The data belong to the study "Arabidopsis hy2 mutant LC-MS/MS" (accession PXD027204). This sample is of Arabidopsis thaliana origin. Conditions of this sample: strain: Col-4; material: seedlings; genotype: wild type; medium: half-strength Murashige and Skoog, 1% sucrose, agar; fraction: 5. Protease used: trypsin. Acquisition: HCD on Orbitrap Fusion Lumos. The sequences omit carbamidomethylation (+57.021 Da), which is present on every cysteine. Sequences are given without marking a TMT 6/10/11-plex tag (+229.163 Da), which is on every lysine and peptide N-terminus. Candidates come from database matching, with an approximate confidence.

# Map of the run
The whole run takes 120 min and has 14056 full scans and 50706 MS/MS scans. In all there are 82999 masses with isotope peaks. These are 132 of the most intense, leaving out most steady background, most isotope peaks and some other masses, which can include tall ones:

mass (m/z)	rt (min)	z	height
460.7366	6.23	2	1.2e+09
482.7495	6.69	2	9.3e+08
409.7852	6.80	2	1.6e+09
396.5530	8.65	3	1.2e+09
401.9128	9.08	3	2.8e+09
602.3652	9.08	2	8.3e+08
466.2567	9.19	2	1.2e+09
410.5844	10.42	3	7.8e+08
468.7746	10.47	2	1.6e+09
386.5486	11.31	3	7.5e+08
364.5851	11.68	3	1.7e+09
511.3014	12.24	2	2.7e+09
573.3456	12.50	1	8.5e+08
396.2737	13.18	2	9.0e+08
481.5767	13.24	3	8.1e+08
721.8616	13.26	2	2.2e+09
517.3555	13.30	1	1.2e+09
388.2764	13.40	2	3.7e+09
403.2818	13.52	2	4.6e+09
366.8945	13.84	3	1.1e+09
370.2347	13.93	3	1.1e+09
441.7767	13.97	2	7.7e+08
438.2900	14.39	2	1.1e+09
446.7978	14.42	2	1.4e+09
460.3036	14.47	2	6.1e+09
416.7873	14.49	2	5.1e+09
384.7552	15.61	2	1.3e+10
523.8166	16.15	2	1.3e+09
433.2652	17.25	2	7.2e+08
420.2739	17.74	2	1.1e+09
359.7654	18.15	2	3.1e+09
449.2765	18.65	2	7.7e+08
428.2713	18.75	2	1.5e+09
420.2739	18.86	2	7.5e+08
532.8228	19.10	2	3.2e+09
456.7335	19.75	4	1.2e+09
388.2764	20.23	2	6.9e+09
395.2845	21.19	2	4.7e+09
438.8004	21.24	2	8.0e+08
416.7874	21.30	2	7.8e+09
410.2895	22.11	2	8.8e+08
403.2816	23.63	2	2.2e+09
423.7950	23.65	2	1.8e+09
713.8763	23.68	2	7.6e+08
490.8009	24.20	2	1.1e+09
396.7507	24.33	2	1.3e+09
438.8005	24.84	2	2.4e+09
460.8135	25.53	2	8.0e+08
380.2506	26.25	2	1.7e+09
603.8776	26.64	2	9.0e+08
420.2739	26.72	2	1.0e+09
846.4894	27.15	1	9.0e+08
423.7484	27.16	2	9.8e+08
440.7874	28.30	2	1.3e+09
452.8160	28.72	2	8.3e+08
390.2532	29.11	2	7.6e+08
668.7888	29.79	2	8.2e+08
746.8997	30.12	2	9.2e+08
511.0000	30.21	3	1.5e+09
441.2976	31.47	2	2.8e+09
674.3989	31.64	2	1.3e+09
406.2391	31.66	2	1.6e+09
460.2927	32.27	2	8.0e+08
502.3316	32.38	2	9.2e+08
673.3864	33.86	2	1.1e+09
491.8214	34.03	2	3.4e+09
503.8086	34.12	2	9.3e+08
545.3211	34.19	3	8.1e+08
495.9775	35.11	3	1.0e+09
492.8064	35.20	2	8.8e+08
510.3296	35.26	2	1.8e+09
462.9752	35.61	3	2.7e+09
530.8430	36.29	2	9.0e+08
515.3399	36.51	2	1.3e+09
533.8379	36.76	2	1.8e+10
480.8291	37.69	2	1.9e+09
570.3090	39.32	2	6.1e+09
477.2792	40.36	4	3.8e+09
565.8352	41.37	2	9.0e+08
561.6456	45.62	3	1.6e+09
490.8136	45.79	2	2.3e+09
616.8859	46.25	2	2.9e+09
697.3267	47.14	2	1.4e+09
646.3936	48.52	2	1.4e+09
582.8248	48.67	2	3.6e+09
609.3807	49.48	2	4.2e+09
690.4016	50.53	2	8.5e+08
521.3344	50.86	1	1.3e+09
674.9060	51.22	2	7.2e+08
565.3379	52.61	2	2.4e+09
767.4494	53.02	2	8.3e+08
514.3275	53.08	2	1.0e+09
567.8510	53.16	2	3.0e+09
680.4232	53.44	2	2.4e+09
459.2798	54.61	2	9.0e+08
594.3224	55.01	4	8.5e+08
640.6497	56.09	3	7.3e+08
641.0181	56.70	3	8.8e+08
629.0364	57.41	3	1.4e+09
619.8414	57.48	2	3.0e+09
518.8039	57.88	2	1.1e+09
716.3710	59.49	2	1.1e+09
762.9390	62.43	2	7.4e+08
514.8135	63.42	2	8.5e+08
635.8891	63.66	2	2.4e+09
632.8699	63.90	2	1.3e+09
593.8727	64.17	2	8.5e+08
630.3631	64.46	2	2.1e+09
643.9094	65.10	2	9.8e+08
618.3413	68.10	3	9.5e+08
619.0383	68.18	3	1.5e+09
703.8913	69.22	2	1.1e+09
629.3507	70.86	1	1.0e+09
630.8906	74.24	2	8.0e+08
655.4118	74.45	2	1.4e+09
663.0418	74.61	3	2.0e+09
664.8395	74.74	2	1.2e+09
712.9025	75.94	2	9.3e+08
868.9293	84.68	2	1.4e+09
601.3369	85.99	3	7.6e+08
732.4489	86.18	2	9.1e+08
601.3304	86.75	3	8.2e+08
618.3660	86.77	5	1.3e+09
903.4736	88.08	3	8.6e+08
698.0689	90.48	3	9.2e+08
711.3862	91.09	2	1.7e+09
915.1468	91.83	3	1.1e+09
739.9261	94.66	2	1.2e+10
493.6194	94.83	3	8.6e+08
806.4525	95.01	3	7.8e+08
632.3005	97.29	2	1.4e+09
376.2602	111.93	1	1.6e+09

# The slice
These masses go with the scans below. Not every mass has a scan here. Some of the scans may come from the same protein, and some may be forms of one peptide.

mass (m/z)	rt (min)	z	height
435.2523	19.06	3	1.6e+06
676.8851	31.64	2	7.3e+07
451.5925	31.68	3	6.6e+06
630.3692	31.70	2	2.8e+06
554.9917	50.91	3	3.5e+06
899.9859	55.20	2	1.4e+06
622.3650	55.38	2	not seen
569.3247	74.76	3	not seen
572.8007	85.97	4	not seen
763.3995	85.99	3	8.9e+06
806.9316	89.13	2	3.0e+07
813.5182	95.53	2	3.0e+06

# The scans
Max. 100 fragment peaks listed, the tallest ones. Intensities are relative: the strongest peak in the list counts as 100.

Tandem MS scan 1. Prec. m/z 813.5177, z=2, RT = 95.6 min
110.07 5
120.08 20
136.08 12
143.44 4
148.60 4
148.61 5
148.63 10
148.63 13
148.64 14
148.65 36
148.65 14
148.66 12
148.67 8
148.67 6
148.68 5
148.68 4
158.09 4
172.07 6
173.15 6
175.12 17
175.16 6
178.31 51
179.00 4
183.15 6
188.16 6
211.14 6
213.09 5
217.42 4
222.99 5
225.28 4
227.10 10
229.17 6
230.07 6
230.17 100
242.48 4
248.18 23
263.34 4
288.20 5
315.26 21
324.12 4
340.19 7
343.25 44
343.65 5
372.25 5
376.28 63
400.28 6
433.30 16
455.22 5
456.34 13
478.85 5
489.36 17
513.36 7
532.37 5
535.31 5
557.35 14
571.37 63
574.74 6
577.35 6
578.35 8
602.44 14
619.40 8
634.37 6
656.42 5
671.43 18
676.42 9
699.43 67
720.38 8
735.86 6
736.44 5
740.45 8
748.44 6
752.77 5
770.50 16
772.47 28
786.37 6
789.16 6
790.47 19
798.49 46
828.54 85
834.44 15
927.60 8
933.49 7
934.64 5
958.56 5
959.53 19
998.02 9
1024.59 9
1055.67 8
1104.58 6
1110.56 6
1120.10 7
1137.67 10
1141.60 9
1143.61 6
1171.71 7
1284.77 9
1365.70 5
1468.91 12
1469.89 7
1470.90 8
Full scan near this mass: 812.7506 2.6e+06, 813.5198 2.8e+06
Best candidate: LLDQVPELIK
Probability: 0.99
Source protein: Cytochrome c biogenesis protein CCS1, chloroplastic (CCS1, Q9XIA4)
What each peak is: 230.17 -> intact tag, 315.26 -> a1, 340.19 -> PEL internal, 343.25 -> b1, 376.28 -> y1, 456.34 -> b2, 489.36 -> y2, 571.37 -> b3, 602.44 -> y3, 671.43 -> a4, 699.43 -> b4, 770.50 -> a5, 798.49 -> b5, 828.54 -> y5, 927.60 -> y6, 1024.59 -> b7, 1055.67 -> y7, 1137.67 -> b8
Another precursor seems to contribute: LGLYNPPPGSSPYLGLECSGTIESVGK, 4+, precursor 813.44. Ions: 400.28 -> b2, 433.30 -> y2, 513.36 -> b3, 532.37 -> y3, 619.40 -> y4, 676.42 -> b4, 748.44 -> y5, 790.47 -> b5

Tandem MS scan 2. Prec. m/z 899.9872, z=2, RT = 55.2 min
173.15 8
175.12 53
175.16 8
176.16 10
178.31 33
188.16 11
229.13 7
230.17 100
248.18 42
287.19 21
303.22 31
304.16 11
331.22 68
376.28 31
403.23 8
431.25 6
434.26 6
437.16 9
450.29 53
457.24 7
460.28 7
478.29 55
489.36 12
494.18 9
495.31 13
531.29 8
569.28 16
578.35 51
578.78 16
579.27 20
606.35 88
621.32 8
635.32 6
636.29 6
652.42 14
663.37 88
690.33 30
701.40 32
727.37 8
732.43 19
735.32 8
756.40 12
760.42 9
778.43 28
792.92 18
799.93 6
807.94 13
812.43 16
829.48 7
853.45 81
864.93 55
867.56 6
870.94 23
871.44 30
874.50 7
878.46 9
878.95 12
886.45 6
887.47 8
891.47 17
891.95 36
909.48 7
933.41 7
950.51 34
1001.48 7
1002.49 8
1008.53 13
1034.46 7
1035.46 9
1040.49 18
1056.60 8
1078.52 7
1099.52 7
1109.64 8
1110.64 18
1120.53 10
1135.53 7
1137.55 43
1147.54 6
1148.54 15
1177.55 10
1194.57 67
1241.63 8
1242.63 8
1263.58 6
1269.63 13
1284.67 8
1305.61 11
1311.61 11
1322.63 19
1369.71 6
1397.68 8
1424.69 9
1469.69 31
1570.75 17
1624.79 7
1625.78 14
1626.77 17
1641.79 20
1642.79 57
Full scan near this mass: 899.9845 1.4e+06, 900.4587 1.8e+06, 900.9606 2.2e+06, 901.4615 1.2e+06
Best candidate: GGSSGDGGETLYLK
Probability: 0.90
Source protein: GRF1-interacting factor 1 (GIF1, Q8L8A5)
What each peak is: 230.17 -> intact tag, 287.19 -> b1, 376.28 -> y1, 431.25 -> b3, 489.36 -> y2, 652.42 -> y3, 690.33 -> b6, 891.47 -> parent-NH3^2, 933.41 -> b9, 1034.46 -> b10, 1109.64 -> y8, 1147.54 -> b11

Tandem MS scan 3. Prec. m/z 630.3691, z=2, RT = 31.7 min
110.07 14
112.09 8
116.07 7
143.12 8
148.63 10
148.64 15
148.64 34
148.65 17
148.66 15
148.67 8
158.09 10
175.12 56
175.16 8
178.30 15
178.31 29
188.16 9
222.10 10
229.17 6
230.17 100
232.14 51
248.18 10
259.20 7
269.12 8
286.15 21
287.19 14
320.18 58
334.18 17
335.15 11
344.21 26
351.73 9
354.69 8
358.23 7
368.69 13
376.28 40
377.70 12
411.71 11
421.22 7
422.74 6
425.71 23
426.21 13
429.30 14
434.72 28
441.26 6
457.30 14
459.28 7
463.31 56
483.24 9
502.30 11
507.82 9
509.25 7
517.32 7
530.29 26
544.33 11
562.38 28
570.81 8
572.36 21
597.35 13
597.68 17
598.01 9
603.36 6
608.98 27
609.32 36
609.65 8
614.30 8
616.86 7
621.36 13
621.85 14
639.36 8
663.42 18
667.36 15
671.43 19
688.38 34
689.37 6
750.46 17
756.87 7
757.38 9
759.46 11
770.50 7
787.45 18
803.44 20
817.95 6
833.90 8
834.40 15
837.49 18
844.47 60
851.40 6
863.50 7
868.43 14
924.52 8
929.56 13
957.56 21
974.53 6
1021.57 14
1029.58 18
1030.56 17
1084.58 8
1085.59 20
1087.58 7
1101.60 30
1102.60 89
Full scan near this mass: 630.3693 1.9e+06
Best candidate: GGISSGVGIQR
Probability: 0.99
Source protein: PX domain-containing protein EREX (EREX, Q9LSB9)
What each peak is: 112.09 -> imm(R-NH3), 158.09 -> y1-NH3, 175.12 -> y1, 230.17 -> intact tag, 259.20 -> a1, 286.15 -> y2-NH3, 287.19 -> b1, 344.21 -> b2, 429.30 -> a3, 457.30 -> b3, 544.33 -> b4, 621.36 -> parent-H2O^2, 621.85 -> parent-NH3^2, 688.38 -> b6, 759.46 -> a7, 787.45 -> b7, 803.44 -> y8, 844.47 -> b8, 929.56 -> a9, 957.56 -> b9

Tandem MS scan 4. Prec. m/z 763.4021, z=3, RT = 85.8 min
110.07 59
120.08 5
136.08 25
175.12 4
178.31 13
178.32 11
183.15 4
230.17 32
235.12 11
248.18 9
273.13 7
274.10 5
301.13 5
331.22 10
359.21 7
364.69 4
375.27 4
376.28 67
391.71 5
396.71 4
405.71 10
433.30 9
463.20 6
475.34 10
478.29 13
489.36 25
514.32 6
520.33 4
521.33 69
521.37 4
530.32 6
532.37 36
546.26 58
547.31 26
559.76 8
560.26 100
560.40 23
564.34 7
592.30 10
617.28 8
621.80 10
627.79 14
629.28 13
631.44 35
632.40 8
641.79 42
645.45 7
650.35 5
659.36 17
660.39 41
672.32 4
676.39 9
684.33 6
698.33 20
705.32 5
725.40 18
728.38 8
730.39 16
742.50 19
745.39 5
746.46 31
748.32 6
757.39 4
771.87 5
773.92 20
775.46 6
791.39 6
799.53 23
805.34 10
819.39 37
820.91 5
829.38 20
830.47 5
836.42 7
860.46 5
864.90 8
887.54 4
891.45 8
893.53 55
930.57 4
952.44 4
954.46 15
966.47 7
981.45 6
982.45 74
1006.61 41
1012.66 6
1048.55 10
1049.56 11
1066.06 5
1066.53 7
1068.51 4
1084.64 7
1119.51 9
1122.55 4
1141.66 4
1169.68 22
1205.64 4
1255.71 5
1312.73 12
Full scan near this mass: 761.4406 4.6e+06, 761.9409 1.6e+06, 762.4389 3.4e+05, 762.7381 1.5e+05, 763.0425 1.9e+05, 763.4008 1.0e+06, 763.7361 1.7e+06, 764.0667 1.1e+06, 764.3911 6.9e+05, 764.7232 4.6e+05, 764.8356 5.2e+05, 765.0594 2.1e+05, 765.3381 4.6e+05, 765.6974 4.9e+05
Best candidate: TQAECYHYLFDAAIK
Probability: 0.99
Source protein: Probable bifunctional methylthioribulose-1-phosphate dehydratase/enolase-phosphatase E1 (At5g53850, Q9FN41)
What each peak is: 110.07 -> imm(H), 120.08 -> imm(F), 136.08 -> imm(Y), 230.17 -> intact tag, 273.13 -> YH-CO internal, 301.13 -> YH internal, 331.22 -> b1, 376.28 -> y1, 489.36 -> y2, 530.32 -> b3, 560.26 -> b7^2, 560.40 -> y3, 631.44 -> y4, 641.79 -> b8^2, 659.36 -> b4, 698.33 -> b9^2, 746.46 -> y5, 757.39 -> parent-H2O^3, 771.87 -> b10^2, 791.39 -> a5, 819.39 -> b5, 829.38 -> b11^2, 864.90 -> b12^2, 893.53 -> y6, 954.46 -> a6, 982.45 -> b6, 1006.61 -> y7, 1119.51 -> b7, 1169.68 -> y8

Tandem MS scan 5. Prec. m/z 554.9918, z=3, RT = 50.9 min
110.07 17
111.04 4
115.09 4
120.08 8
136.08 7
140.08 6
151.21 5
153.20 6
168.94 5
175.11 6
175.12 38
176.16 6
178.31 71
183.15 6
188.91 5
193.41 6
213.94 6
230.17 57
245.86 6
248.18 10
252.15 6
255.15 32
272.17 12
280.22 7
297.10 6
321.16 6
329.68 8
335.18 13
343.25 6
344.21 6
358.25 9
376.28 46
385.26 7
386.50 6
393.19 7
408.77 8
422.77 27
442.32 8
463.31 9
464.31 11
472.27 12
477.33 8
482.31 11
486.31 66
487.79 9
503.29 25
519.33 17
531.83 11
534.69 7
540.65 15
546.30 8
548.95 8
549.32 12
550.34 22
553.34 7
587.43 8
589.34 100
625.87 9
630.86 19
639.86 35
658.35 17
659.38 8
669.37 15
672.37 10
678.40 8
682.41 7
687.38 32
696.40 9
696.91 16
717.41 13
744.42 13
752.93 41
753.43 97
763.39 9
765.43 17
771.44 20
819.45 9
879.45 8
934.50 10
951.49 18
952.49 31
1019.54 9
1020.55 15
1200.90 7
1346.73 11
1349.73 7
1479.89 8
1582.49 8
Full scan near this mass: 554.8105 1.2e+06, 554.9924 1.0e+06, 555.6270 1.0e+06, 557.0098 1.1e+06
Best candidate: KQEFADTLPR
Probability: 0.99
Source protein: Cytochrome c biogenesis protein CCS1, chloroplastic (CCS1, Q9XIA4)
What each peak is: 120.08 -> imm(F), 175.12 -> y1, 230.17 -> intact tag, 255.15 -> y2-NH3, 272.17 -> y2, 358.25 -> b2^2, 385.26 -> y3, 422.77 -> b3^2, 486.31 -> y4, 487.79 -> b4-NH3^2, 531.83 -> b5^2, 549.32 -> parent-NH3^3, 587.43 -> b1, 589.34 -> b6^2, 630.86 -> b7-H2O^2, 639.86 -> b7^2, 672.37 -> y6, 696.40 -> b8^2, 819.45 -> y7

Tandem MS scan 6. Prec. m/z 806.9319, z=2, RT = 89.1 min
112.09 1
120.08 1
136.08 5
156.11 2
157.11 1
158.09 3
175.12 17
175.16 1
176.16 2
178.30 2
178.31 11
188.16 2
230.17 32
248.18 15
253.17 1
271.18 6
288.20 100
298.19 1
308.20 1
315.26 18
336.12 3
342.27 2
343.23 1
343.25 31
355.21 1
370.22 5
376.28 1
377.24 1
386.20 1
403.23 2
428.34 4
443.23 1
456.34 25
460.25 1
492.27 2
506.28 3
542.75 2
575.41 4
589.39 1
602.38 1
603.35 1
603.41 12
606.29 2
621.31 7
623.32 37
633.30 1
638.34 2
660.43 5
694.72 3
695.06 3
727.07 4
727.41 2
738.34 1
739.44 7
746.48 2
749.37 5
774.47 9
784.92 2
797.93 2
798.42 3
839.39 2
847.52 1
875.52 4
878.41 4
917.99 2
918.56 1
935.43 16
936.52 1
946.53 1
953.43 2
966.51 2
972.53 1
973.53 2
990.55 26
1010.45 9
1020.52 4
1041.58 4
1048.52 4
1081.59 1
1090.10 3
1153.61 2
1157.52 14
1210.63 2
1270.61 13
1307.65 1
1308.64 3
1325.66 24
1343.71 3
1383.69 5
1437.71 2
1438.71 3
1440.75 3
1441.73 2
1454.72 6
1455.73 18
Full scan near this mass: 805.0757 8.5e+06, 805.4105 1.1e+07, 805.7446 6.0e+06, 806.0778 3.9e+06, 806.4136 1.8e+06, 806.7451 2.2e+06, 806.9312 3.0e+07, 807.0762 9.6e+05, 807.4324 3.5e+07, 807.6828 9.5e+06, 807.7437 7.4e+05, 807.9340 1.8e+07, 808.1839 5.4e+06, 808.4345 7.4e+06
Best candidate: LLFGNTDYGDLR
Probability: 0.99
Source protein: Probable bifunctional methylthioribulose-1-phosphate dehydratase/enolase-phosphatase E1 (At5g53850, Q9FN41)
What each peak is: 112.09 -> imm(R-NH3), 120.08 -> imm(F), 136.08 -> imm(Y), 157.11 -> y1-H2O, 158.09 -> y1-NH3, 175.12 -> y1, 230.17 -> intact tag, 271.18 -> y2-NH3, 288.20 -> y2, 315.26 -> a1, 336.12 -> DYG internal, 343.25 -> b1, 386.20 -> y3-NH3, 403.23 -> y3, 428.34 -> a2, 443.23 -> y4-NH3, 456.34 -> b2, 460.25 -> y4, 575.41 -> a3, 603.41 -> b3, 606.29 -> y5-NH3, 623.32 -> y5, 660.43 -> b4, 738.34 -> y6, 746.48 -> a5, 774.47 -> b5, 797.93 -> parent-H2O^2, 798.42 -> parent-NH3^2, 839.39 -> y7, 847.52 -> a6, 875.52 -> b6, 935.43 -> y8-H2O, 953.43 -> y8, 972.53 -> b7-H2O, 973.53 -> b7-NH3, 990.55 -> b7, 1010.45 -> y9, 1153.61 -> b8, 1157.52 -> y10, 1210.63 -> b9, 1270.61 -> y11, 1307.65 -> b10-H2O, 1308.64 -> b10-NH3, 1325.66 -> b10

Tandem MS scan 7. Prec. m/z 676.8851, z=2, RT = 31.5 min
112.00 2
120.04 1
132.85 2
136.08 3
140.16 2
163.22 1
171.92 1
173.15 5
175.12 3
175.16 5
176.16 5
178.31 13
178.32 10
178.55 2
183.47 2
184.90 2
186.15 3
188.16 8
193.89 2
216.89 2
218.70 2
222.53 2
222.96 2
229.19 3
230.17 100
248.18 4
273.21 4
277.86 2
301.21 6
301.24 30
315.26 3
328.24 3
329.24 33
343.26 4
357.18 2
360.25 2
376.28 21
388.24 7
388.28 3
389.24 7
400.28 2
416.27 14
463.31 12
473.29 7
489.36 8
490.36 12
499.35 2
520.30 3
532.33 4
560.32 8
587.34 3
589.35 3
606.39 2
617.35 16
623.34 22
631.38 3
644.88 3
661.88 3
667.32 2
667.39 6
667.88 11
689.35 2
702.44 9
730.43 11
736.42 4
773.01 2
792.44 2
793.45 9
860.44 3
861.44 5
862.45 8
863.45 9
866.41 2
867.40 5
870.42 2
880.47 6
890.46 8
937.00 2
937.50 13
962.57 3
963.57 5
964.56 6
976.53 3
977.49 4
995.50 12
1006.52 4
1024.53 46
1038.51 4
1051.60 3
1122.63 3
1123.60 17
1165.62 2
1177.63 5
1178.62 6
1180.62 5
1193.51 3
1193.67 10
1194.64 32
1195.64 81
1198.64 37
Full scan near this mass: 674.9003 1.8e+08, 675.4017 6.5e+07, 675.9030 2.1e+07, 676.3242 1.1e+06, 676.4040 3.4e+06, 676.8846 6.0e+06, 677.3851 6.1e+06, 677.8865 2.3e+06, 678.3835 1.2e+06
Best candidate: VSGSGICSK
Probability: 0.99
Source protein: Large ribosomal subunit protein uL13y (RPL13AB, Q9LRX8) (or a close relative)
What each peak is: 230.17 -> intact tag, 301.24 -> a1, 329.24 -> b1, 376.28 -> y1, 388.28 -> a2, 416.27 -> b2, 463.31 -> y2, 473.29 -> b3, 532.33 -> a4, 560.32 -> b4, 589.35 -> a5, 617.35 -> b5, 623.34 -> y3, 667.88 -> parent-H2O^2, 702.44 -> a6, 730.43 -> b6, 736.42 -> y4, 793.45 -> y5, 863.45 -> y6-NH3, 880.47 -> y6, 890.46 -> b7, 937.50 -> y7, 977.49 -> b8, 1006.52 -> y8-H2O, 1024.53 -> y8

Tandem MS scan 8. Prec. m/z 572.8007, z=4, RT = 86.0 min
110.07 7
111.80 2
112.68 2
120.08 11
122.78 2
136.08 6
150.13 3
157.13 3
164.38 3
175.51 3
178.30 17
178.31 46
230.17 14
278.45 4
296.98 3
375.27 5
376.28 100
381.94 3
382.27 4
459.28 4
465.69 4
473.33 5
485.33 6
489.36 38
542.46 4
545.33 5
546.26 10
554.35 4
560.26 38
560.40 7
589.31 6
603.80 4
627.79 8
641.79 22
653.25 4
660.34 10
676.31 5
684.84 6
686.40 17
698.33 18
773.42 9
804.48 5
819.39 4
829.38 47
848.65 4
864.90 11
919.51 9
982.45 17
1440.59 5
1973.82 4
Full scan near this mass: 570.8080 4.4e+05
Same neutral mass as scan 4, at another charge and at about the same time. Shared peaks include scan 4's b7^2, b8^2, b9^2, b11^2, b12^2, y1, y2 and y3.
Best candidate: TQAECYHYLFDAAIK
Probability: 0.99
Source protein: Probable bifunctional methylthioribulose-1-phosphate dehydratase/enolase-phosphatase E1 (At5g53850, Q9FN41)
What each peak is: 110.07 -> imm(H), 120.08 -> imm(F), 136.08 -> imm(Y), 230.17 -> intact tag, 376.28 -> y1, 459.28 -> b2, 489.36 -> y2, 560.26 -> b7^2, 560.40 -> y3, 641.79 -> b8^2, 698.33 -> b9^2, 819.39 -> b5, 829.38 -> b11^2, 864.90 -> b12^2, 982.45 -> b6

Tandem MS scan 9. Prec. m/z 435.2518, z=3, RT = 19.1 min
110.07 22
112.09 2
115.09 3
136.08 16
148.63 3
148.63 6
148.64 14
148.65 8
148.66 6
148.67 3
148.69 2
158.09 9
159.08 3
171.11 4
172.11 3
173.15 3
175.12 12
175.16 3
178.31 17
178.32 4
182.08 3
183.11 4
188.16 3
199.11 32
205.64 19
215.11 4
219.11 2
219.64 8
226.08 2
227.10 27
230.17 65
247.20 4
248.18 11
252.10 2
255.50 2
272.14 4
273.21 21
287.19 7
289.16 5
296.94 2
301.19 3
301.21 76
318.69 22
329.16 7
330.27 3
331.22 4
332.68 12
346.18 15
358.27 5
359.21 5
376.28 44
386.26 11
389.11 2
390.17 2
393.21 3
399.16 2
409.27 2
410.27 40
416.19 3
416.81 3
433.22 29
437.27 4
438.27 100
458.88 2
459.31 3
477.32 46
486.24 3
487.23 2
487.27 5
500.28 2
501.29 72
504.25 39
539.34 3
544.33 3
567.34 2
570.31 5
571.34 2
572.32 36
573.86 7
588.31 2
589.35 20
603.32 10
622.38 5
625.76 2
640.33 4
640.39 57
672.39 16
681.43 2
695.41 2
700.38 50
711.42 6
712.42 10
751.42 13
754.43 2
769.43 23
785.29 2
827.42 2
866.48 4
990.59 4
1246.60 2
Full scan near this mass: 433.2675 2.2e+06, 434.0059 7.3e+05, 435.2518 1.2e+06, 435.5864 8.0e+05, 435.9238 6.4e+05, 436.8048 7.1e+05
Best candidate: AHPEYTK
Probability: 0.99
Source protein: Syndetin (At2g27900, A0A178VVF6)
What each peak is: 110.07 -> imm(H), 136.08 -> imm(Y), 219.64 -> b2^2, 230.17 -> intact tag, 273.21 -> a1, 301.21 -> b1, 332.68 -> b4^2, 358.27 -> y1-H2O, 376.28 -> y1, 390.17 -> PEY internal, 410.27 -> a2, 438.27 -> b2, 459.31 -> y2-H2O, 477.32 -> y2, 622.38 -> y3-H2O, 640.39 -> y3, 751.42 -> y4-H2O, 769.43 -> y4, 827.42 -> b5, 866.48 -> y5
Another precursor seems to contribute: GVDAQVASGGGR, 3+, precursor 434.90. Ions: 175.12 -> y1, 289.16 -> y3, 346.18 -> y4, 386.26 -> b2, 433.22 -> y5, 501.29 -> b3, 504.25 -> y6, 572.32 -> b4, 603.32 -> y7, 700.38 -> b5

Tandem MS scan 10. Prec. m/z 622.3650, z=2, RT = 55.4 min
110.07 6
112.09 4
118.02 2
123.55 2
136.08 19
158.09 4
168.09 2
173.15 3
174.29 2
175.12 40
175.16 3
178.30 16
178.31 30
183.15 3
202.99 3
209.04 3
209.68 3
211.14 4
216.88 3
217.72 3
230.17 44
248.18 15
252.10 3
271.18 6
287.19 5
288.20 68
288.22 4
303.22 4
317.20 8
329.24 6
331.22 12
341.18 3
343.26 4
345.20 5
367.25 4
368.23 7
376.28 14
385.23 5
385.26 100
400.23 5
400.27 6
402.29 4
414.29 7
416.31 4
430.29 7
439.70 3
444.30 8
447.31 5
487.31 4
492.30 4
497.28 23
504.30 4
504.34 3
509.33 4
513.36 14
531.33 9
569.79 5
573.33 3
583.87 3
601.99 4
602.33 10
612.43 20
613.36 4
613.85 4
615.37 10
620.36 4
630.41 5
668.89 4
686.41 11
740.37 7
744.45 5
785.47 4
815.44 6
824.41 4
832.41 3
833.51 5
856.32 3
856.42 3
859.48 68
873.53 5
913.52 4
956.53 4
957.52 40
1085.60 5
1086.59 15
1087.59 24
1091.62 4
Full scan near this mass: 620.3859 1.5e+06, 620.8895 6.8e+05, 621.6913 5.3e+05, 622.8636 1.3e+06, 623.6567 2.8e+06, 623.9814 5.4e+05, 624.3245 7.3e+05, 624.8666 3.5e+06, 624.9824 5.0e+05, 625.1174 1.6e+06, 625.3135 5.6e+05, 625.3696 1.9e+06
Best candidate: TISVNDPLR
Probability: 0.99
Source protein: Cytochrome c biogenesis protein CCS1, chloroplastic (CCS1, Q9XIA4)
What each peak is: 112.09 -> imm(R-NH3), 158.09 -> y1-NH3, 175.12 -> y1, 183.15 -> PL-CO internal, 211.14 -> PL internal, 230.17 -> intact tag, 271.18 -> y2-NH3, 288.20 -> y2, 303.22 -> a1, 331.22 -> b1, 367.25 -> y3-H2O, 368.23 -> y3-NH3, 385.26 -> y3, 416.31 -> a2, 444.30 -> b2, 531.33 -> b3, 613.36 -> parent-H2O^2, 613.85 -> parent-NH3^2, 630.41 -> b4, 744.45 -> b5, 859.48 -> b6, 913.52 -> y8, 956.53 -> b7

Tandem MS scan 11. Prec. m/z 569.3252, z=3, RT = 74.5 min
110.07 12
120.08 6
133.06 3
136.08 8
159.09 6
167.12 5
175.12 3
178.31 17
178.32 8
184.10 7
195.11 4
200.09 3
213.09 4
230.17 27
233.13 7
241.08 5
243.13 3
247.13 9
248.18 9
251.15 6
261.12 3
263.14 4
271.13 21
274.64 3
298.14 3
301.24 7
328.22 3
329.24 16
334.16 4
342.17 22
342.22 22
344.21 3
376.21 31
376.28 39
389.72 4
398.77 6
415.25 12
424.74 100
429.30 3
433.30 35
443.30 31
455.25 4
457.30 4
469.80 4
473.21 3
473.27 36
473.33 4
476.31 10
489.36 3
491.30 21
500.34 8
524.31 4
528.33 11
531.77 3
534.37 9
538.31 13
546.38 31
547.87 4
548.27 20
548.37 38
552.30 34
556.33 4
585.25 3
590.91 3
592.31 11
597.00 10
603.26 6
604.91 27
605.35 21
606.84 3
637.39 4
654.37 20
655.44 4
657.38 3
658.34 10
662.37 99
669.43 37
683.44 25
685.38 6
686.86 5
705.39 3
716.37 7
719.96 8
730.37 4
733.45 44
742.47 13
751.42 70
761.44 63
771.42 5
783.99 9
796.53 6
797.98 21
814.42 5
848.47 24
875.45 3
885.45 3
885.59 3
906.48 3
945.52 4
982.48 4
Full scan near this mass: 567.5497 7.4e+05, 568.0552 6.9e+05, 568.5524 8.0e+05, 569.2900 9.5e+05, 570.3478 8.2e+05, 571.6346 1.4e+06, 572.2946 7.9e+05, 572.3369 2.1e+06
Best candidate: VFEGVPPPYDK
Probability: 0.99
Source protein: Large ribosomal subunit protein uL13y (RPL13AB, Q9LRX8)
What each peak is: 120.08 -> imm(F), 136.08 -> imm(Y), 167.12 -> PP-CO internal, 195.11 -> PP internal, 230.17 -> intact tag, 233.13 -> PY-CO internal, 261.12 -> PY internal, 301.24 -> a1, 329.24 -> b1, 376.21 -> y4^2, 376.28 -> y1, 424.74 -> y5^2, 473.21 -> PPYD internal, 473.27 -> y6^2, 476.31 -> b2, 491.30 -> y2, 605.35 -> b3, 654.37 -> y3, 662.37 -> b4, 733.45 -> a5, 751.42 -> y4, 761.44 -> b5, 848.47 -> y5, 945.52 -> y6

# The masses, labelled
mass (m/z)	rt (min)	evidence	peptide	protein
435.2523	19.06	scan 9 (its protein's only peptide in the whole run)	AHPEYTK	Syndetin (A0A178VVF6) (rests on one peptide)
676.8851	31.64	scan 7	VSGSGICSK	RPL13AB (or a close relative)
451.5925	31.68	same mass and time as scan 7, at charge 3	VSGSGICSK	RPL13AB (or a close relative)
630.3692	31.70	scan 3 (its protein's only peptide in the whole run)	GGISSGVGIQR	EREX (rests on one peptide)
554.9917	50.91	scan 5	KQEFADTLPR	CCS1
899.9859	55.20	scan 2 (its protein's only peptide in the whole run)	GGSSGDGGETLYLK	GIF1 (rests on one peptide)
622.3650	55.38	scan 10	TISVNDPLR	CCS1
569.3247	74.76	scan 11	VFEGVPPPYDK	RPL13AB
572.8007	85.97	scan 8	TQAECYHYLFDAAIK	At5g53850
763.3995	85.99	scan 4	TQAECYHYLFDAAIK	At5g53850
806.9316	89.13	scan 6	LLFGNTDYGDLR	At5g53850
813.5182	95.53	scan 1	LLDQVPELIK	CCS1

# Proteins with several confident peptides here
- Scans 1, 5 and 10: 3 peptides of Cytochrome c biogenesis protein CCS1, chloroplastic (CCS1, Q9XIA4). These scans cover residues 213-222, 351-359 and 528-537 of its 547 residues.
- Scans 4, 6 and 8: 2 peptides of Probable bifunctional methylthioribulose-1-phosphate dehydratase/enolase-phosphatase E1 (At5g53850, Q9FN41). These scans cover residues 216-230 and 415-426 of its 507 residues.
- Scans 7 and 11: 2 peptides of Large ribosomal subunit protein uL13y (RPL13AB, Q9LRX8). These scans cover residues 2-10 and 109-119 of its 206 residues. 1 of the peptides could also come from a close relative.